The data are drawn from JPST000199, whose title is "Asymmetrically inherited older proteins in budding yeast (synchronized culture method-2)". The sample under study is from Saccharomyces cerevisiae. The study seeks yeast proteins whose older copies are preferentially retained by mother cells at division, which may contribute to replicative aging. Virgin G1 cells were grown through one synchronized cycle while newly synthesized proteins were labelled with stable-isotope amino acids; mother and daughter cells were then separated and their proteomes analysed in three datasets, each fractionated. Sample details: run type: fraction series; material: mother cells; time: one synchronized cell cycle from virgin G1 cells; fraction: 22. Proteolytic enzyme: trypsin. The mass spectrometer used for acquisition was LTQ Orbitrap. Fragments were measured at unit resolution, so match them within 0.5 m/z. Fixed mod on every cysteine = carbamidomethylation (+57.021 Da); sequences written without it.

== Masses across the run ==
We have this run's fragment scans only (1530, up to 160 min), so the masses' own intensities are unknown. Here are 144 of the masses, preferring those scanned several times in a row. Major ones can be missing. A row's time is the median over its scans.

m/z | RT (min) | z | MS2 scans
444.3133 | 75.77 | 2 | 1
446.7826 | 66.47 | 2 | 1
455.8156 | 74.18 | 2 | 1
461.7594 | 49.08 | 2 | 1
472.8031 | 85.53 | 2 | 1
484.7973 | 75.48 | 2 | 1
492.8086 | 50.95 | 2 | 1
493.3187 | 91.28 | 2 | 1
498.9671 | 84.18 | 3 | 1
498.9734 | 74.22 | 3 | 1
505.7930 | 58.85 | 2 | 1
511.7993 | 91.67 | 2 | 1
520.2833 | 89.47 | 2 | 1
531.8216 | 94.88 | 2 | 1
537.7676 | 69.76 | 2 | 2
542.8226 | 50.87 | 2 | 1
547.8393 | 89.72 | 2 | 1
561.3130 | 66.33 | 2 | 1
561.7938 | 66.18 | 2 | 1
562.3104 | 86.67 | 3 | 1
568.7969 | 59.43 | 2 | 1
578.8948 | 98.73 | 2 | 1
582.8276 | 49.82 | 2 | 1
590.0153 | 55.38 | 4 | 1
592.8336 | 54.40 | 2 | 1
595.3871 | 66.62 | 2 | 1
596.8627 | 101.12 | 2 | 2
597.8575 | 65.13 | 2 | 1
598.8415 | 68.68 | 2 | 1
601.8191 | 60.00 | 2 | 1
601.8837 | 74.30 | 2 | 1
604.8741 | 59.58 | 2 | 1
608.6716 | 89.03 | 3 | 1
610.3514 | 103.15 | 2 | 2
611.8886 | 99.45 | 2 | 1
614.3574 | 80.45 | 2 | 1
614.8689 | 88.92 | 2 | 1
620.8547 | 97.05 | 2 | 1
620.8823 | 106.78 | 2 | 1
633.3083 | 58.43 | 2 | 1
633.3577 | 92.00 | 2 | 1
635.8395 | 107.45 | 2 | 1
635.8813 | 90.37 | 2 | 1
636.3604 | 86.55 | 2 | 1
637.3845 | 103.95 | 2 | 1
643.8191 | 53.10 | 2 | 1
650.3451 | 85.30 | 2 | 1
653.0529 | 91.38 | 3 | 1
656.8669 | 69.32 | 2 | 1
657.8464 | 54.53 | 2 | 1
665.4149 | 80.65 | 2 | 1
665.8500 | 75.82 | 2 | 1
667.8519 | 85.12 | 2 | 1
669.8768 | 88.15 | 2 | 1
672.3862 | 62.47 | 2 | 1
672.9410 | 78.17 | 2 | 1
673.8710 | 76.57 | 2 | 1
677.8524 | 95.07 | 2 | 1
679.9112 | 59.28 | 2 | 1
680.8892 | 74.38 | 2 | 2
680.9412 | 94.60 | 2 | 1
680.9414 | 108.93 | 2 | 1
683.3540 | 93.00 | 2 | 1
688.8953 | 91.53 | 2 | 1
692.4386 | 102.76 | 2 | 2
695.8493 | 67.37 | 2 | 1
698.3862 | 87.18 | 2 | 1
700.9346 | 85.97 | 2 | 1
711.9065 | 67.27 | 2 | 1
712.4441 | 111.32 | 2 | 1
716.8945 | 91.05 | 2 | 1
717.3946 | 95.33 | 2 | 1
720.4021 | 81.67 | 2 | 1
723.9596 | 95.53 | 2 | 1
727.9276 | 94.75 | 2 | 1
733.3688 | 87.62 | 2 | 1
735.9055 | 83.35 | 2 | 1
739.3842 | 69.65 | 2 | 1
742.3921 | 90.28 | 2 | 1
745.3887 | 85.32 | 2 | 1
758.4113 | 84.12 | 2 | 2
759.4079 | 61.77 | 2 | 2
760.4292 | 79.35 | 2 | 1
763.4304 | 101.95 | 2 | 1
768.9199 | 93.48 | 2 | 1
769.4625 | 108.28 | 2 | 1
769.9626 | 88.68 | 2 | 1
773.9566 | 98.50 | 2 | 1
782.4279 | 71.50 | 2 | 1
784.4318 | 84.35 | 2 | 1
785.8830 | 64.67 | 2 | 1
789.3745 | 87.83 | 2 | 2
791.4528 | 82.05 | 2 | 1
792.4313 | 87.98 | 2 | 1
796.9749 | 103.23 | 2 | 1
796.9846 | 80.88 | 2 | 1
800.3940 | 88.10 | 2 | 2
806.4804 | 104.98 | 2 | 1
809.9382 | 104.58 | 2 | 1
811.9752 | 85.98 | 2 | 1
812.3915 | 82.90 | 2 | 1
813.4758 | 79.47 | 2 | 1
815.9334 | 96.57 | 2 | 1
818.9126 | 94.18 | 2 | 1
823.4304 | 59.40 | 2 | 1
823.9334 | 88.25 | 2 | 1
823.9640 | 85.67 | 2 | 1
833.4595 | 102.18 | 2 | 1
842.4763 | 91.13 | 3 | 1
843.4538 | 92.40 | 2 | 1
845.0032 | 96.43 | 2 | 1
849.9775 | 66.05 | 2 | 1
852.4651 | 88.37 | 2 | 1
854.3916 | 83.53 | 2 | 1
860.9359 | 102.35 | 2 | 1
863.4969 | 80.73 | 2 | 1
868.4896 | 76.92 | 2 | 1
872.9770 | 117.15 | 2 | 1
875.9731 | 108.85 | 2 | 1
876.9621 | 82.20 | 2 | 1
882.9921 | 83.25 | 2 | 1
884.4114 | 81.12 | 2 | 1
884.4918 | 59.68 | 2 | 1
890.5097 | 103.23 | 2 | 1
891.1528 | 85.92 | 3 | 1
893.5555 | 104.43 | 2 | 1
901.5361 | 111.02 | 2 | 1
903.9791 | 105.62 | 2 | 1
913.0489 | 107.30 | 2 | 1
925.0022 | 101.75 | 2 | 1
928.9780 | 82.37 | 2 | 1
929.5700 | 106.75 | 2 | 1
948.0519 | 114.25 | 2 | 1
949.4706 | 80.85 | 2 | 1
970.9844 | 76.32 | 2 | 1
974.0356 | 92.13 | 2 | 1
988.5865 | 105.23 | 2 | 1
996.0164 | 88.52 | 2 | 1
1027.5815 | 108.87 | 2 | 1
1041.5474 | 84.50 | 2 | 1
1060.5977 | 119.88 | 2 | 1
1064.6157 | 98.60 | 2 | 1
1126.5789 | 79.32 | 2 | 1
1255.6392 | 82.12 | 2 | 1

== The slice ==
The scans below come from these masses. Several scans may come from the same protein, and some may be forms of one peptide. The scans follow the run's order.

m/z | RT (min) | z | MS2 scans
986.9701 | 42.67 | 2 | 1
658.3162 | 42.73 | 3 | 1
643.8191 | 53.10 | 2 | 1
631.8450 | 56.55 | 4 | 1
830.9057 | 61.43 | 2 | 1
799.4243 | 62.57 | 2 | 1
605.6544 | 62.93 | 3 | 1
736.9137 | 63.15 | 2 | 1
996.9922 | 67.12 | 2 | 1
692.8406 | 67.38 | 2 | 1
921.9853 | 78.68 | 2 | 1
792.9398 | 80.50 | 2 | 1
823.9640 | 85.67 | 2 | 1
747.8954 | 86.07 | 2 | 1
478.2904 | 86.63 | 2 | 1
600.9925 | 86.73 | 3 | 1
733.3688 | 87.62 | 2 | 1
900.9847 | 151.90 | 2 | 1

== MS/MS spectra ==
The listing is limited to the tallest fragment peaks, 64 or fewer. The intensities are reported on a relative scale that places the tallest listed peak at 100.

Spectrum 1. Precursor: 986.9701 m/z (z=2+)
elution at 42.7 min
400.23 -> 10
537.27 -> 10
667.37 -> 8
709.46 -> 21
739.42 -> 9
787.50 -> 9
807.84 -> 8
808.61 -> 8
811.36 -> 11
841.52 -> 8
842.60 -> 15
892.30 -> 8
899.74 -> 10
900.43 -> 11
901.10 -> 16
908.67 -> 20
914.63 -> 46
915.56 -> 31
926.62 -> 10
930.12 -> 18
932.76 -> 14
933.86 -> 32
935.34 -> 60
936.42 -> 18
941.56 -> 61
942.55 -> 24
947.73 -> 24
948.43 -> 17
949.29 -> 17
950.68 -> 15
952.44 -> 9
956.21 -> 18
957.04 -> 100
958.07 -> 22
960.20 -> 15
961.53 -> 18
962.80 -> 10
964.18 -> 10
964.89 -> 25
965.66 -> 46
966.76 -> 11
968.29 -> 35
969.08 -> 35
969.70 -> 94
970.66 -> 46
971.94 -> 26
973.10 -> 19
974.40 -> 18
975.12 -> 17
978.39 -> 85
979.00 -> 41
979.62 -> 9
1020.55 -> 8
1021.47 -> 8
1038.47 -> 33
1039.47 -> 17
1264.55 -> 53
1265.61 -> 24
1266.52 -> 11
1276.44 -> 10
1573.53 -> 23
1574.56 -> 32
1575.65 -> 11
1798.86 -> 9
Fragment ions:
| m/z | ion |
|---|---|
| 400.23 | y3 |
| 537.27 | y4 |
| 811.36 | y6 |
| 1038.47 | y8 |
| 1264.55 | y10 |
| 739.42 | y12^2+ |
| 807.84 | y13^2+ |
| 709.46 | b6 |
| 935.34 | b8 |
| 1276.44 | b11 |
| 1573.53 | b13 |
| 787.50 | b13^2+ |
| 1798.86 | b15 |
| 892.30 | y7-H2O |
| 1021.47 | y8-NH3 |
| 978.39 | precursor-H2O^2+ |
| 936.42 | b8 M+1 |
| 1039.47 | y8 M+1 |
| 1265.61 | y10 M+1 |
Proposed peptide: WATHGRPEQVNCHPQR
Assignment confidence: 0.99
Source protein: Glutamine--fructose-6-phosphate aminotransferase [isomerizing] (GFA1, P14742)

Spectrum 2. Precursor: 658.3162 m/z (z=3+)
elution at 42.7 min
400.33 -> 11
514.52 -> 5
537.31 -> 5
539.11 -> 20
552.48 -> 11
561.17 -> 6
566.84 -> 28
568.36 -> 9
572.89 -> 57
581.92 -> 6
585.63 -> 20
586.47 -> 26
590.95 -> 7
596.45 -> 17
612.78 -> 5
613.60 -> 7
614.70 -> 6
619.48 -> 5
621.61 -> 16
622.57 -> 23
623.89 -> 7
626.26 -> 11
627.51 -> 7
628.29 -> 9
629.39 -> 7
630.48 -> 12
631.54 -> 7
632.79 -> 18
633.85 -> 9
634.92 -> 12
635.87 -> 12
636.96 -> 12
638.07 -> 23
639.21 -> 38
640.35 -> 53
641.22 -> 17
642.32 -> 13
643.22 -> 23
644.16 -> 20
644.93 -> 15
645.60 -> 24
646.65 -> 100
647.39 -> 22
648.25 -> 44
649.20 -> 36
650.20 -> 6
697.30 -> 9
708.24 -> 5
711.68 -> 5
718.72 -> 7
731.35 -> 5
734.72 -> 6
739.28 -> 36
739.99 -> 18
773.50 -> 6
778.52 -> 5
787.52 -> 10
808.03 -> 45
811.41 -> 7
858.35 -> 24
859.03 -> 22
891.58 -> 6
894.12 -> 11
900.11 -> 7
Same neutral mass as scan 1, in a different charge state and at about the same time. The peaks in common include that scan's b13^2+, y3, y4, y6, y12^2+ and y13^2+.
Fragment ions:
| m/z | ion |
|---|---|
| 400.33 | y3 |
| 537.31 | y4 |
| 697.30 | y5 |
| 811.41 | y6 |
| 632.79 | y10^2+ |
| 739.28 | y12^2+ |
| 808.03 | y13^2+ |
| 858.35 | y14^2+ |
| 894.12 | y15^2+ |
| 581.92 | b10^2+ |
| 639.21 | b11^2+ |
| 787.52 | b13^2+ |
| 900.11 | b15^2+ |
| 572.89 | y14^3+ or b10-H2O^2+ |
Proposed peptide: WATHGRPEQVNCHPQR
Assignment confidence: 0.99
Source protein: Glutamine--fructose-6-phosphate aminotransferase [isomerizing] (GFA1, P14742)

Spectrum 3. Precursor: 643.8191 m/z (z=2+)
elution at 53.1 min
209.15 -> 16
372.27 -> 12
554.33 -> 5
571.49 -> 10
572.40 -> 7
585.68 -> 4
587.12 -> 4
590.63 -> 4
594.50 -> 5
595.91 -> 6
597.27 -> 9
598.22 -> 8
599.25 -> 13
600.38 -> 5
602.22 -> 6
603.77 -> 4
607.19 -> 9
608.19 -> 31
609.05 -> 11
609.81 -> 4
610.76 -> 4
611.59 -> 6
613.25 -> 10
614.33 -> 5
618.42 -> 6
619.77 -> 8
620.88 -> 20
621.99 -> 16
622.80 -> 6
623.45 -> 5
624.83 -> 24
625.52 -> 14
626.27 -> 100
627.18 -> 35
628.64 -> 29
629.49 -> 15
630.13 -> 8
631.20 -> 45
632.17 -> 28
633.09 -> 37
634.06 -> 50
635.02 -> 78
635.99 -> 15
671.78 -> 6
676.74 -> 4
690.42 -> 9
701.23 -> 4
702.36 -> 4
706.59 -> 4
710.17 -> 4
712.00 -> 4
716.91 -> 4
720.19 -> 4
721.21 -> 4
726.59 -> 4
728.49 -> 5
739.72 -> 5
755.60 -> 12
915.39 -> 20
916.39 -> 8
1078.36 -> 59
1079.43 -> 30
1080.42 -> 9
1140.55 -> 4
Fragment ions:
| m/z | ion |
|---|---|
| 597.27 | y5 |
| 755.60 | y7 |
| 915.39 | y8 |
| 1078.36 | y9 |
| 608.19 | y10^2+ |
| 209.15 | b2 |
| 372.27 | b3 |
| 690.42 | b6 |
| 635.02 | precursor-H2O^2+ |
| 916.39 | y8 M+1 |
| 1079.43 | y9 M+1 |
Proposed peptide: AHYCGTPYLAK(+6)
Assignment confidence: 0.98
Source protein: Vacuolar protein sorting-associated protein 1 (VPS1, P21576)

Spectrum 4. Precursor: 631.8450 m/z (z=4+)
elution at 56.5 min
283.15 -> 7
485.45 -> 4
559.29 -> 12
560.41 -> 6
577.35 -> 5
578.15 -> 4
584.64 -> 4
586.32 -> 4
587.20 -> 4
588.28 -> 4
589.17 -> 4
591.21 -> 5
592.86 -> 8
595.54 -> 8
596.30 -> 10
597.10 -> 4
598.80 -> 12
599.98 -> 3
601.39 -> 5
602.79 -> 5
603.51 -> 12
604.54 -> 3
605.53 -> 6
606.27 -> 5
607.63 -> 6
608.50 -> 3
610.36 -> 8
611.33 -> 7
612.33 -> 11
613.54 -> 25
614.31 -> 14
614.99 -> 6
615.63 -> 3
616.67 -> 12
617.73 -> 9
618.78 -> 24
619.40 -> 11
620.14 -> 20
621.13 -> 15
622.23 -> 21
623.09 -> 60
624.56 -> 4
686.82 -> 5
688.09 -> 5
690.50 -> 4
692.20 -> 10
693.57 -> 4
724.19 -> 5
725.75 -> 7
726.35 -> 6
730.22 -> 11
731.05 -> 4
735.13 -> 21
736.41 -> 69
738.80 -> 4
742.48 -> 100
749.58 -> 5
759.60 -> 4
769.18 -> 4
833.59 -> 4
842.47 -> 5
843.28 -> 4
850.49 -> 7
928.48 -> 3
Fragment ions:
| m/z | ion |
|---|---|
| 595.54 | y5 |
| 749.58 | y7 |
| 850.49 | y8 |
| 735.13 | y14^2+ |
| 842.47 | y16^2+ |
| 742.48 | b8 |
| 928.48 | b10 |
| 559.29 | b17^3+ |
| 592.86 | b18^3+ |
| 736.41 | y22-H2O^3+ |
| 283.15 | b3-H2O |
Proposed peptide: DGKPAATTVSKPAEALHTGPPIHTK
Assignment confidence: 0.99
Source protein: Autophagy-related protein 33 (ATG33, Q06485)

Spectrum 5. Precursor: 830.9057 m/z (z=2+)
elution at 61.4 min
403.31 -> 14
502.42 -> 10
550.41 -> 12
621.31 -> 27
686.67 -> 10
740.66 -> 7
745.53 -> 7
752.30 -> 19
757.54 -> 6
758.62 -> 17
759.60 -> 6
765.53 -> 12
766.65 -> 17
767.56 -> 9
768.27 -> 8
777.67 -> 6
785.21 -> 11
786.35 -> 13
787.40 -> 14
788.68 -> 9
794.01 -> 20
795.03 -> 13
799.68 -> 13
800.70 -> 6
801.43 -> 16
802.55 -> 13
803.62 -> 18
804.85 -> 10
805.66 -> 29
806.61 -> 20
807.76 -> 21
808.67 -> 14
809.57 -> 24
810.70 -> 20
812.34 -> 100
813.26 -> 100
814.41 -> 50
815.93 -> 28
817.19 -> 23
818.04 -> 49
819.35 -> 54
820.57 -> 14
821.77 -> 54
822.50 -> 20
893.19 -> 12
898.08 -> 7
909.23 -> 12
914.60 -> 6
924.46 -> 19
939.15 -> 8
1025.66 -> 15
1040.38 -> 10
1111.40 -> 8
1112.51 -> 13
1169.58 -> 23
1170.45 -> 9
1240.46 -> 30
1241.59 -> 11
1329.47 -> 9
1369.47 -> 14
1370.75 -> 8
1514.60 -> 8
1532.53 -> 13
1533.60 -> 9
Fragment ions:
| m/z | ion |
|---|---|
| 403.31 | y4 |
| 550.41 | y5 |
| 621.31 | y6 |
| 752.30 | y7 |
| 924.46 | y9 |
| 1112.51 | y11 |
| 1169.58 | y12 |
| 1240.46 | y13 |
| 1040.38 | b10 |
| 1111.40 | b11 |
| 1329.47 | b13 |
| 821.77 | precursor-H2O^2+ |
| 1170.45 | y12 M+1 |
| 1241.59 | y13 M+1 |
Proposed peptide: KYEAGSTTAMAFAGQK
Assignment confidence: 0.99
Source protein: RQC trigger complex helicase SLH1 (SLH1, P53327)

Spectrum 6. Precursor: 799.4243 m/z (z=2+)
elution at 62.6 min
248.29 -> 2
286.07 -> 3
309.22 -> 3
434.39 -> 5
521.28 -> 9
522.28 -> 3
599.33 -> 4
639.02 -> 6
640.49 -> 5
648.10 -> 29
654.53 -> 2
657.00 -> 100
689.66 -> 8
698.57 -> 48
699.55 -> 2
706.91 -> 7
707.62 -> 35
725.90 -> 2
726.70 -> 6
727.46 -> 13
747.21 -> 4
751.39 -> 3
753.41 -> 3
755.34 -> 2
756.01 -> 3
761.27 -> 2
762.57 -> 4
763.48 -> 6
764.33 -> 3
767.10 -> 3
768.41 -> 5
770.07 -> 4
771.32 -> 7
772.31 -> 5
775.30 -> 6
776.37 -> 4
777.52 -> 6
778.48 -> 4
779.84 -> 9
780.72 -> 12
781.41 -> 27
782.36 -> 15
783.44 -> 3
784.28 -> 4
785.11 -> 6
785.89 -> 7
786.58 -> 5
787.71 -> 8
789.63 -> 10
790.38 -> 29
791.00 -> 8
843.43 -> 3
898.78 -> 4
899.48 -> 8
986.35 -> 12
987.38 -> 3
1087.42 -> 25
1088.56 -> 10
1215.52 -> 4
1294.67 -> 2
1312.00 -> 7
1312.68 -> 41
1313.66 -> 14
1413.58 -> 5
Fragment ions:
| m/z | ion |
|---|---|
| 640.49 | y6 |
| 727.46 | y7 |
| 899.48 | y9 |
| 986.35 | y10 |
| 1087.42 | y11 |
| 1215.52 | y12 |
| 1312.68 | y13 |
| 657.00 | y13^2+ |
| 1413.58 | y14 |
| 707.62 | y14^2+ |
| 756.01 | y15^2+ |
| 286.07 | b3 |
| 781.41 | y8-NH3 |
| 1294.67 | y13-H2O |
| 648.10 | y13-H2O^2+ |
| 698.57 | y14-H2O^2+ |
| 843.43 | a9 |
| 790.38 | precursor-H2O^2+ |
| 987.38 | y10 M+1 |
| 1088.56 | y11 M+1 |
| 1313.66 | y13 M+1 |
Proposed peptide: SPTPQTSTASLSSVTK(+6)
Assignment confidence: 0.99
Source protein: Polyphosphatidylinositol phosphatase INP53 (INP53, Q12271)

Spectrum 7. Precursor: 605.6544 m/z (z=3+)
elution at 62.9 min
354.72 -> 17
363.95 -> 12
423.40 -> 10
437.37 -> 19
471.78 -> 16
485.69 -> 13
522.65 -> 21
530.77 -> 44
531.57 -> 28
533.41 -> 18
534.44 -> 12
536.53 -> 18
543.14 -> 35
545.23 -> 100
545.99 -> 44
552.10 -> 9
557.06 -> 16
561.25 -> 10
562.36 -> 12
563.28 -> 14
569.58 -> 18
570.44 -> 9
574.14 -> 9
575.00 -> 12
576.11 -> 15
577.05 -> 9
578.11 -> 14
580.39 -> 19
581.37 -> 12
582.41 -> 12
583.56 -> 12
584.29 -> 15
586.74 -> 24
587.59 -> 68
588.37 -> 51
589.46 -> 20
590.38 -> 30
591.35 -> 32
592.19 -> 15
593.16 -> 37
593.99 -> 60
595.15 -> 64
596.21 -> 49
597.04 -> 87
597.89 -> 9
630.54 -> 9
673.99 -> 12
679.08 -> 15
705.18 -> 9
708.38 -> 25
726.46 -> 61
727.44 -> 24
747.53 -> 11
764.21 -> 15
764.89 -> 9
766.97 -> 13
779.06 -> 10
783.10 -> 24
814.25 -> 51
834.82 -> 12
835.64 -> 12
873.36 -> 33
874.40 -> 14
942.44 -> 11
Fragment ions:
| m/z | ion |
|---|---|
| 536.53 | y4 |
| 423.40 | y7^2+ |
| 942.44 | y8 |
| 471.78 | y8^2+ |
| 679.08 | y11^2+ |
| 747.53 | y12^2+ |
| 783.10 | y13^2+ |
| 873.36 | b7 |
| 485.69 | b8^2+ |
| 437.37 | y3 or b7^2+ |
| 874.40 | b7 M+1 |
Proposed peptide: YSAHNYHPLPVVFHK(+6)
Assignment confidence: 0.45
Source protein: Ornithine aminotransferase (CAR2, P07991), if the peptide is right

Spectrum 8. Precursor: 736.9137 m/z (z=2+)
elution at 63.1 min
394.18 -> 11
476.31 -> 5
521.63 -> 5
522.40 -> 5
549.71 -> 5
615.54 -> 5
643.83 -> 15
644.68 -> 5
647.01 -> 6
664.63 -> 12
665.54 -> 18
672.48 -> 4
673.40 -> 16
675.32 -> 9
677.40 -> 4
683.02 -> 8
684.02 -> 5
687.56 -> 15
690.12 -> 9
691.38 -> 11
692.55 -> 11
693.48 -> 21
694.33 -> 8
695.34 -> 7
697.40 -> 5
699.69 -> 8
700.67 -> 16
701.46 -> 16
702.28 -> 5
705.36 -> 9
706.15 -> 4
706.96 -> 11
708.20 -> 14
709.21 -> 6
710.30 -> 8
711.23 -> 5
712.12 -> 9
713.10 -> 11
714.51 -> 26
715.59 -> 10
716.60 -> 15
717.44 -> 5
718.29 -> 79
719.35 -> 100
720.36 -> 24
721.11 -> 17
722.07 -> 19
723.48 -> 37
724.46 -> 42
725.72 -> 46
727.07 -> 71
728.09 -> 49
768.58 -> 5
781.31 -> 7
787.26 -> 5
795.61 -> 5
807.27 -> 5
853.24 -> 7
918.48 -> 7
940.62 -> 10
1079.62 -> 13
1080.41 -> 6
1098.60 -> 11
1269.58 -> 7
Fragment ions:
| m/z | ion |
|---|---|
| 394.18 | y4 |
| 719.35 | y7 |
| 940.62 | y9 |
| 1098.60 | y11 |
| 549.71 | y11^2+ |
| 615.54 | y12^2+ |
| 643.83 | y13^2+ |
| 687.56 | y14^2+ |
| 1079.62 | b11 |
| 1269.58 | y13-NH3 |
| 720.36 | y7 M+1 |
Proposed peptide: VSGMGTSK(+6)PLDLAGK(+6)
Assignment confidence: 0.99
Source protein: Nucleoporin NUP170 (NUP170, P38181)

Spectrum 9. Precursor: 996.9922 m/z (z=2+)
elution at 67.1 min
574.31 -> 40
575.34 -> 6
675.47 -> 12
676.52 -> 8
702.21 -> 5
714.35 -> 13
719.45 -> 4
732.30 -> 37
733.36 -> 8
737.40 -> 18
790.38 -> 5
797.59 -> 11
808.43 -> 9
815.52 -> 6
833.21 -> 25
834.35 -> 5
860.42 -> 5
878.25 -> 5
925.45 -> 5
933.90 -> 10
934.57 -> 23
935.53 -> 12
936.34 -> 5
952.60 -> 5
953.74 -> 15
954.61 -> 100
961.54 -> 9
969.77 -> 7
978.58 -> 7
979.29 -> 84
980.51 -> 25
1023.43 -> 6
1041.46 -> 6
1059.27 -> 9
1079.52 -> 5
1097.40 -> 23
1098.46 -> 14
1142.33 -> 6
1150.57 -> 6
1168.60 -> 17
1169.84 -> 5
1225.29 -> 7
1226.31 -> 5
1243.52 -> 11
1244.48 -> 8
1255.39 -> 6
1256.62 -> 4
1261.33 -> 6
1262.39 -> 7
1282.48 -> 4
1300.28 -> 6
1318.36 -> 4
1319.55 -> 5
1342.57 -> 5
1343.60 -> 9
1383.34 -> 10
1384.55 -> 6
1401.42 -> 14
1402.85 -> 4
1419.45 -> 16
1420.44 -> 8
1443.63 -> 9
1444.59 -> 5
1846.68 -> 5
Fragment ions:
| m/z | ion |
|---|---|
| 574.31 | y6 |
| 675.47 | y7 |
| 732.30 | y8 |
| 833.21 | y9 |
| 934.57 | y10 |
| 1097.40 | y11 |
| 1168.60 | y12 |
| 1255.39 | y13 |
| 1342.57 | y14 |
| 1443.63 | y15 |
| 1059.27 | b10 |
| 1261.33 | b12 |
| 1318.36 | b13 |
| 1419.45 | b14 |
| 1846.68 | b19 |
| 714.35 | y8-H2O |
| 1079.52 | y11-H2O |
| 1150.57 | y12-H2O |
| 878.25 | b9-H2O |
| 1041.46 | b10-H2O |
| 1142.33 | b11-H2O |
| 1243.52 | b12-H2O |
| 1401.42 | b14-H2O |
| 575.34 | y6 M+1 |
| 733.36 | y8 M+1 |
| 834.35 | y9 M+1 |
| 935.53 | y10 M+1 |
| 1098.46 | y11 M+1 |
| 1244.48 | b12-H2O M+1 |
| 1420.44 | b14 M+1 |
| 1444.59 | y15 M+1 |
Proposed peptide: VYSSITSSAYTTGTPTSAAK
Assignment confidence: 0.99
Source protein: GTPase-activating protein BEM3 (BEM3, P32873)

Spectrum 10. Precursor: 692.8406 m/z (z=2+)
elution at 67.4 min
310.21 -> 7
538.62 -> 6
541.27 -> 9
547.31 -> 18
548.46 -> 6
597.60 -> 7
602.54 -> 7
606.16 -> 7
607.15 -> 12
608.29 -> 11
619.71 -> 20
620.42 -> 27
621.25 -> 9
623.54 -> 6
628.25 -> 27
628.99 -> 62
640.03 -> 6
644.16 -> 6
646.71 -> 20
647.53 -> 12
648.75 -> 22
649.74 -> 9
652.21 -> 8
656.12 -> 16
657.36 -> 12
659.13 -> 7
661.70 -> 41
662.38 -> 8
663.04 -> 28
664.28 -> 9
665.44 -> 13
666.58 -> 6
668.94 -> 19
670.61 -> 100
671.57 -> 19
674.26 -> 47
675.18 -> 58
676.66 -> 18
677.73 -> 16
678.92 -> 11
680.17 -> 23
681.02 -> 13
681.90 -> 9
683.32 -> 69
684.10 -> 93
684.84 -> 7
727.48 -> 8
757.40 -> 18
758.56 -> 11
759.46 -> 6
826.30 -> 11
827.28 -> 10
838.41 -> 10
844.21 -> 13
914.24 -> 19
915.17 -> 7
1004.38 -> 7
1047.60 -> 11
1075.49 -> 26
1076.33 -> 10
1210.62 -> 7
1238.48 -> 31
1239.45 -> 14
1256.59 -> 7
Fragment ions:
| m/z | ion |
|---|---|
| 310.21 | y2 |
| 541.27 | y4 |
| 628.25 | y5 |
| 838.41 | y7 |
| 547.31 | b4 |
| 644.16 | b5 |
| 757.40 | b6 |
| 1004.38 | b8 |
| 1075.49 | b9 |
| 1238.48 | b10 |
| 684.10 | precursor-H2O^2+ |
| 548.46 | b4 M+1 |
| 758.56 | b6 M+1 |
| 1076.33 | b9 M+1 |
| 1239.45 | b10 M+1 |
Proposed peptide: REFNPLSCAYK
Assignment confidence: 0.99
Source protein: Phosphatidylinositol transfer protein SFH5 (SFH5, P47008)

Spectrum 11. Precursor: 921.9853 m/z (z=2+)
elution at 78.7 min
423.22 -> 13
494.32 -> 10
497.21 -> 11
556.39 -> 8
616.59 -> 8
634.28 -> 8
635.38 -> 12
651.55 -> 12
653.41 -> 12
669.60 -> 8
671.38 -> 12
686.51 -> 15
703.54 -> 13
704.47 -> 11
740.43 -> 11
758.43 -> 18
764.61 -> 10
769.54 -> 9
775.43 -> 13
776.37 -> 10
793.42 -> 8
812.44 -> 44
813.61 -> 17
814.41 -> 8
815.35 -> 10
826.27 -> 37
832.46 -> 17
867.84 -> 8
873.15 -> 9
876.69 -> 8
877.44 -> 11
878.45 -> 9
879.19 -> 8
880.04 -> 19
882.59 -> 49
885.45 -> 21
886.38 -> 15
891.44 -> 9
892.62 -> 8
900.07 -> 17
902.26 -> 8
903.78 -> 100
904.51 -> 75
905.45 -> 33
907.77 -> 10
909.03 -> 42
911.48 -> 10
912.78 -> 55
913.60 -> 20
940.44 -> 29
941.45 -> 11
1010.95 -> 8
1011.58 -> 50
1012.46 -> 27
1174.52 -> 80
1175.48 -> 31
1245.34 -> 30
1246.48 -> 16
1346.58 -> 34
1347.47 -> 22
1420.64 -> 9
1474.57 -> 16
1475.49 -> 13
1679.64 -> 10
Fragment ions:
| m/z | ion |
|---|---|
| 423.22 | y3 |
| 494.32 | y4 |
| 769.54 | y7 |
| 826.27 | y8 |
| 940.44 | y9 |
| 1011.58 | y10 |
| 1174.52 | y11 |
| 1245.34 | y12 |
| 1346.58 | y13 |
| 1474.57 | y14 |
| 497.21 | b5 |
| 832.46 | b8 |
| 1420.64 | b15 |
| 815.35 | b8-NH3 |
| 885.45 | b9-H2O |
| 1679.64 | b17-NH3 |
| 912.78 | precursor-H2O^2+ |
| 941.45 | y9 M+1 |
| 1012.46 | y10 M+1 |
| 1175.48 | y11 M+1 |
| 1246.48 | y12 M+1 |
| 1347.47 | y13 M+1 |
| 1475.49 | y14 M+1 |
Proposed peptide: IGVVQTAYANGSSTAYIK
Assignment confidence: 0.99
Source protein: Phosphoacetylglucosamine mutase (PCM1, P38628)

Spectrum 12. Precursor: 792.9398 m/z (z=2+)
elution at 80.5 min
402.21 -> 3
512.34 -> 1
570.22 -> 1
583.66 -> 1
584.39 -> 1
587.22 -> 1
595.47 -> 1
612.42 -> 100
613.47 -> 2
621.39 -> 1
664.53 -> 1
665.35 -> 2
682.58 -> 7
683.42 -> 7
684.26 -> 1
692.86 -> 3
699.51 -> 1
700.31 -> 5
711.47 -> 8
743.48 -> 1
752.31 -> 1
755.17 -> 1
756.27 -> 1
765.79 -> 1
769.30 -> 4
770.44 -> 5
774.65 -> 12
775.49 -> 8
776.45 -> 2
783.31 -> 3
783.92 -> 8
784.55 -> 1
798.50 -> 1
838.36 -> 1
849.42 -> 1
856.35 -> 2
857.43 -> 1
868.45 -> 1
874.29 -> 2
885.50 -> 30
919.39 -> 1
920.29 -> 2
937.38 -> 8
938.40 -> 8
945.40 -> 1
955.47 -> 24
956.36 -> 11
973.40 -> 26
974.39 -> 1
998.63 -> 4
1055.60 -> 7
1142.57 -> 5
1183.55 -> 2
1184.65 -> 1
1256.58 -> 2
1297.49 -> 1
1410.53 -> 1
Fragment ions:
| m/z | ion |
|---|---|
| 402.21 | y3 |
| 612.42 | y5 |
| 711.47 | y6 |
| 798.50 | y7 |
| 885.50 | y8 |
| 998.63 | y9 |
| 1055.60 | y10 |
| 1142.57 | y11 |
| 1256.58 | y12 |
| 692.86 | y14^2+ |
| 700.31 | b8 |
| 973.40 | b11 |
| 1183.55 | b13 |
| 769.30 | b9-H2O |
| 770.44 | b9-NH3 |
| 955.47 | b11-H2O |
| 783.92 | precursor-H2O^2+ |
| 613.47 | y5 M+1 |
| 956.36 | b11-H2O M+1 |
| 974.39 | b11 M+1 |
| 1184.65 | b13 M+1 |
Proposed peptide: VTGANSGISSVPINLR
Assignment confidence: 0.99
Source protein: Vacuolar protein sorting-associated protein 1 (VPS1, P21576)

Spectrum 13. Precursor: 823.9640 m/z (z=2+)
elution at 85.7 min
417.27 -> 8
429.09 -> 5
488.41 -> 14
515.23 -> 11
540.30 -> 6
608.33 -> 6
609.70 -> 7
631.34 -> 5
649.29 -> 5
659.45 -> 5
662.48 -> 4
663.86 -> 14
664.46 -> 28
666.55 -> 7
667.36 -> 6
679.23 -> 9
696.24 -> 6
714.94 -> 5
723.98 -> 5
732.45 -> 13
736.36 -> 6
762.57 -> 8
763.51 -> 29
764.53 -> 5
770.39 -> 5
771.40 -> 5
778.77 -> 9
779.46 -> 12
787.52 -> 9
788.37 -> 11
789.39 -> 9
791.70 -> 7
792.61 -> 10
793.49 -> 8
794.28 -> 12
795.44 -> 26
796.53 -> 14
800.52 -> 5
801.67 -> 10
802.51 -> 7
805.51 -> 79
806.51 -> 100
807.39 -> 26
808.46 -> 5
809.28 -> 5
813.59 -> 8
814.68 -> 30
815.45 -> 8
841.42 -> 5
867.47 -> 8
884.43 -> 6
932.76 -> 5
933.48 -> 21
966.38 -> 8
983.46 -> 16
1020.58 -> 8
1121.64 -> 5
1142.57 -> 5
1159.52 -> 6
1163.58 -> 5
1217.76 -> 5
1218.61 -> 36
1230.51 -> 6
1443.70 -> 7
Fragment ions:
| m/z | ion |
|---|---|
| 664.46 | y7 |
| 763.51 | y8 |
| 933.48 | y10 |
| 1020.58 | y11 |
| 1121.64 | y12 |
| 1218.61 | y13 |
| 723.98 | y15^2+ |
| 429.09 | b4 |
| 771.40 | b8 |
| 884.43 | b9 |
| 983.46 | b10 |
| 696.24 | b7-H2O |
| 867.47 | b9-NH3 |
| 966.38 | b10-NH3 |
| 814.68 | precursor-H2O^2+ |
| 764.53 | y8 M+1 |
Proposed peptide: ISNNPTSGIVGLANVGK(+6)
Assignment confidence: 0.99
Source protein: Obg-like ATPase homolog (YLF2, P38746)

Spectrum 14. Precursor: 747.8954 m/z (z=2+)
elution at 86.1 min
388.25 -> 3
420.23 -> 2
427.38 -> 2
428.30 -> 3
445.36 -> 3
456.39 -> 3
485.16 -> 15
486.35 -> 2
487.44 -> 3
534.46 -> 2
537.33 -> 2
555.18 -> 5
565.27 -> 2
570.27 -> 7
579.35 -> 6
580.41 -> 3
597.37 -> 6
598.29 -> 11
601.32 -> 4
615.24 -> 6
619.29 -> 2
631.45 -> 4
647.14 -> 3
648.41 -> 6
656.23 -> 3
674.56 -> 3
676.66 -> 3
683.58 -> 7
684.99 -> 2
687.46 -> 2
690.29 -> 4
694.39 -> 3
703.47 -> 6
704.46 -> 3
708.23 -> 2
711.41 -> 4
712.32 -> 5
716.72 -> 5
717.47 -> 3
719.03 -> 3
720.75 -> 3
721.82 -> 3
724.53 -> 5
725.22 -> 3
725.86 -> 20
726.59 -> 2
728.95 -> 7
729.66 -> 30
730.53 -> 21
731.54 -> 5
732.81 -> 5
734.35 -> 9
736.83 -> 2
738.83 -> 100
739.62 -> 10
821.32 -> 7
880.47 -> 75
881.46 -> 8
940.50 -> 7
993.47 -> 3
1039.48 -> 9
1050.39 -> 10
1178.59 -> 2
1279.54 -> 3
Fragment ions:
| m/z | ion |
|---|---|
| 420.23 | y4 |
| 880.47 | y8 |
| 993.47 | y9 |
| 1050.39 | y10 |
| 1178.59 | y11 |
| 1279.54 | y12 |
| 615.24 | b6 |
| 712.32 | b7 |
| 485.16 | b5-NH3 |
| 597.37 | b6-H2O |
| 598.29 | b6-NH3 |
| 694.39 | b7-H2O |
| 738.83 | precursor-H2O^2+ |
| 486.35 | b5-NH3 M+1 |
| 881.46 | y8 M+1 |
Proposed peptide: QSTQGIPSYIVSSK
Assignment confidence: 0.99
Source protein: Dihydrolipoyllysine-residue acetyltransferase component of pyruvate dehydrogenase complex, mitochondrial (LAT1, P12695)

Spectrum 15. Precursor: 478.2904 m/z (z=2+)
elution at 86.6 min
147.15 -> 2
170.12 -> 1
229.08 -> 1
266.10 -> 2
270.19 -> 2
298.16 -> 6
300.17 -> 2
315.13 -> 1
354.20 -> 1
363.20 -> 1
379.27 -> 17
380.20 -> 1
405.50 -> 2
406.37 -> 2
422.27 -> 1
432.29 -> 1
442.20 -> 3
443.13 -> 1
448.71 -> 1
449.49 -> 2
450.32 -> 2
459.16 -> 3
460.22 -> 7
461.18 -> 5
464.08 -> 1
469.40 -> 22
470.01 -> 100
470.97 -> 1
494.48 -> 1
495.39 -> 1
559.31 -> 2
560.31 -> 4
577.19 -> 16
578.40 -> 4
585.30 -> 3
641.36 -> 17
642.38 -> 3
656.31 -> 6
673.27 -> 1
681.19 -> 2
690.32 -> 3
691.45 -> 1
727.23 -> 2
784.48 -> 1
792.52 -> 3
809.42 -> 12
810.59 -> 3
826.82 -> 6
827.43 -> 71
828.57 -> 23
Fragment ions:
| m/z | ion |
|---|---|
| 147.15 | y1 |
| 690.32 | y6 |
| 827.43 | y7 |
| 809.42 | b7 |
| 792.52 | b7-NH3 |
| 469.40 | precursor-H2O^2+ |
| 691.45 | y6 M+1 |
| 810.59 | b7 M+1 |
| 828.57 | y7 M+1 |
Proposed peptide: KHVVPTFK
Assignment confidence: 0.35
Alternative assignments: KFRYLTK, probability 0.05
Source protein: ATP-dependent helicase HRQ1 (HRQ1, Q05549), if the peptide is right

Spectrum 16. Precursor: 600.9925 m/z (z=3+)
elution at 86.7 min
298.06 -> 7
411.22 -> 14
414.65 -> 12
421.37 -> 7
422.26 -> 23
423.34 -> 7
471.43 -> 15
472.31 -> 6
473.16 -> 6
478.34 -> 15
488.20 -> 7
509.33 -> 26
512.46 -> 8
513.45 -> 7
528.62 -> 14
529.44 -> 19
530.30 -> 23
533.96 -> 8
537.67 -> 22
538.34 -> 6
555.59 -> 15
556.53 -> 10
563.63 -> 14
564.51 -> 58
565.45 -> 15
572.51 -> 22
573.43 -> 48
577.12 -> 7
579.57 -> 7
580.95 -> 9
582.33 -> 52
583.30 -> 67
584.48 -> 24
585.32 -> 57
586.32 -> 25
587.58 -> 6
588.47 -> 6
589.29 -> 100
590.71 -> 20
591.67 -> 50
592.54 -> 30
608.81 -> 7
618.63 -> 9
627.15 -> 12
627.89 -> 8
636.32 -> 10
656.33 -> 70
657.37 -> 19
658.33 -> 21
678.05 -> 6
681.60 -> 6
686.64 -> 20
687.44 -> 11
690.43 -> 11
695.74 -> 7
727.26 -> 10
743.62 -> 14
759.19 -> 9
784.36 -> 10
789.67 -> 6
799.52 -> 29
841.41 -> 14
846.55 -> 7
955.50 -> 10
Fragment ions:
| m/z | ion |
|---|---|
| 636.32 | y6 |
| 573.43 | y11^2+ |
| 690.43 | y13^2+ |
| 422.26 | b4 |
| 509.33 | b5 |
| 656.33 | b6 |
| 583.30 | b11^2+ |
| 627.15 | b12^2+ |
| 423.34 | b4 M+1 |
| 657.37 | b6 M+1 |
Proposed peptide: LSK(+6)SSFSSNK(+6)SSHSATK(+6)
Assignment confidence: 0.90
Source protein: Oxysterol-binding protein homolog 6 (OSH6, Q02201)

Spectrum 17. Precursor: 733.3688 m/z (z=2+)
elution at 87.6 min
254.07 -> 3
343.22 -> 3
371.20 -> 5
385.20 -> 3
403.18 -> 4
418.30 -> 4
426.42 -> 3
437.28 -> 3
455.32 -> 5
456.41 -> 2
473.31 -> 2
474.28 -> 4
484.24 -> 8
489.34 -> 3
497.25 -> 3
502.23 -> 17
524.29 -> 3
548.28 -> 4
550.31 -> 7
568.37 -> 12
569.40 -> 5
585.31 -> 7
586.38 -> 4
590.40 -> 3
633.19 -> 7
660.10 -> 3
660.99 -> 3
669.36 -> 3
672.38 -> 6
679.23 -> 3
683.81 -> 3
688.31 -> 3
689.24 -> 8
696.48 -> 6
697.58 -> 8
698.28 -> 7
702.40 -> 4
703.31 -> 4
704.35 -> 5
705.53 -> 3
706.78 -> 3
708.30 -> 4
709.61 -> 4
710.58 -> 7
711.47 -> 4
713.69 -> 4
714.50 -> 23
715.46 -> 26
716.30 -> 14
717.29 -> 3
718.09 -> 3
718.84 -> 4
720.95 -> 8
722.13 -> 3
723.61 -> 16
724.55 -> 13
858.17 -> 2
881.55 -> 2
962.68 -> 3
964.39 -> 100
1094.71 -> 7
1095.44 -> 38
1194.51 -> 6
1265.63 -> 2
Fragment ions:
| m/z | ion |
|---|---|
| 704.35 | y5 |
| 964.39 | y7 |
| 1095.44 | y8 |
| 548.28 | y8^2+ |
| 1194.51 | y9 |
| 1265.63 | y10 |
| 683.81 | y11^2+ |
| 371.20 | b4 |
| 502.23 | b5 |
| 254.07 | b3-H2O |
| 484.24 | b5-H2O |
| 343.22 | a4 |
| 705.53 | y5 M+1 |
Proposed peptide: VTAVMPYLCYSR(+6)
Assignment confidence: 0.99
Source protein: Ribose-phosphate pyrophosphokinase 5 (PRS5, Q12265)

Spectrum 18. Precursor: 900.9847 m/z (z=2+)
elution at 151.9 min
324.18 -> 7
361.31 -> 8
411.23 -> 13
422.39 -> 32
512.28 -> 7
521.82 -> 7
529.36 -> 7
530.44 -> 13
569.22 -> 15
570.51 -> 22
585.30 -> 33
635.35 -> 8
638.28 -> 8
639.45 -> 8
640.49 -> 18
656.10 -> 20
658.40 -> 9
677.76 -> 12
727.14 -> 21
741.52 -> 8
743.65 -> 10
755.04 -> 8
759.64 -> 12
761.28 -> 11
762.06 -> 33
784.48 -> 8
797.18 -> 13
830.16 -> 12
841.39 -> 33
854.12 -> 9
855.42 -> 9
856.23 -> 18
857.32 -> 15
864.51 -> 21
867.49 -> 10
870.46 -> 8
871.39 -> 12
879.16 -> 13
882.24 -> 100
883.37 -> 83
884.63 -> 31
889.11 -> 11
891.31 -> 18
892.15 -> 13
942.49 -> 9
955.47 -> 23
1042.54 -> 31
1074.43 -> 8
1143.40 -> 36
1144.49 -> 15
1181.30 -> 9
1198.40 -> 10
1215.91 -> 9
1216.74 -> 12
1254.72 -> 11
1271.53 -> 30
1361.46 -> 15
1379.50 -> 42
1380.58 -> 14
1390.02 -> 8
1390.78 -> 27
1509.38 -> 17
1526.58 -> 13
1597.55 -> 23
Fragment ions: none
Proposed peptide: no peptide assigned

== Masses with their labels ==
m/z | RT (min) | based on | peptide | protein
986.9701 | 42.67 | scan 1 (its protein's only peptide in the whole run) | WATHGRPEQVNCHPQR | GFA1 (rests on one peptide)
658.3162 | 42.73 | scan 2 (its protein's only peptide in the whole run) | WATHGRPEQVNCHPQR | GFA1 (rests on one peptide)
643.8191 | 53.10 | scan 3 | AHYCGTPYLAK(+6) | VPS1
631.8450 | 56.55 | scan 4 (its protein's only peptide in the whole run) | DGKPAATTVSKPAEALHTGPPIHTK | ATG33 (rests on one peptide)
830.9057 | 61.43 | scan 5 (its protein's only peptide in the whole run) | KYEAGSTTAMAFAGQK | SLH1 (rests on one peptide)
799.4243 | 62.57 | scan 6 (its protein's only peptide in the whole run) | SPTPQTSTASLSSVTK(+6) | INP53 (rests on one peptide)
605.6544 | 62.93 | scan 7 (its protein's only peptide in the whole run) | YSAHNYHPLPVVFHK(+6) (only a guess) | CAR2, if the peptide is right (rests on one peptide)
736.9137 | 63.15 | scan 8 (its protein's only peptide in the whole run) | VSGMGTSK(+6)PLDLAGK(+6) | NUP170 (rests on one peptide)
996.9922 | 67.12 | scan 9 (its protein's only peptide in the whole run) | VYSSITSSAYTTGTPTSAAK | BEM3 (rests on one peptide)
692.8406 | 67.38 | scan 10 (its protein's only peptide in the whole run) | REFNPLSCAYK | SFH5 (rests on one peptide)
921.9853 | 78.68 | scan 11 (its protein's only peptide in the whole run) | IGVVQTAYANGSSTAYIK | PCM1 (rests on one peptide)
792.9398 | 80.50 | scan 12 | VTGANSGISSVPINLR | VPS1
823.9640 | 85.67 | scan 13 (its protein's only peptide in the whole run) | ISNNPTSGIVGLANVGK(+6) | YLF2 (rests on one peptide)
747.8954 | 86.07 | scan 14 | QSTQGIPSYIVSSK | LAT1
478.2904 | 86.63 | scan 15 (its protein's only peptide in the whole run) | KHVVPTFK (only a guess) | HRQ1, if the peptide is right (rests on one peptide)
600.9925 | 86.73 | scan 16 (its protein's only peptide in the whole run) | LSK(+6)SSFSSNK(+6)SSHSATK(+6) | OSH6 (rests on one peptide)
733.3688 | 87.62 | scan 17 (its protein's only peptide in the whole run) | VTAVMPYLCYSR(+6) | PRS5 (rests on one peptide)
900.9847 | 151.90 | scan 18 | unlabelled | -

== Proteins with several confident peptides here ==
- Scans 3 and 12: 2 peptides of Vacuolar protein sorting-associated protein 1 (VPS1, P21576). These scans cover residues 150-165 and 311-321 of its 704 residues.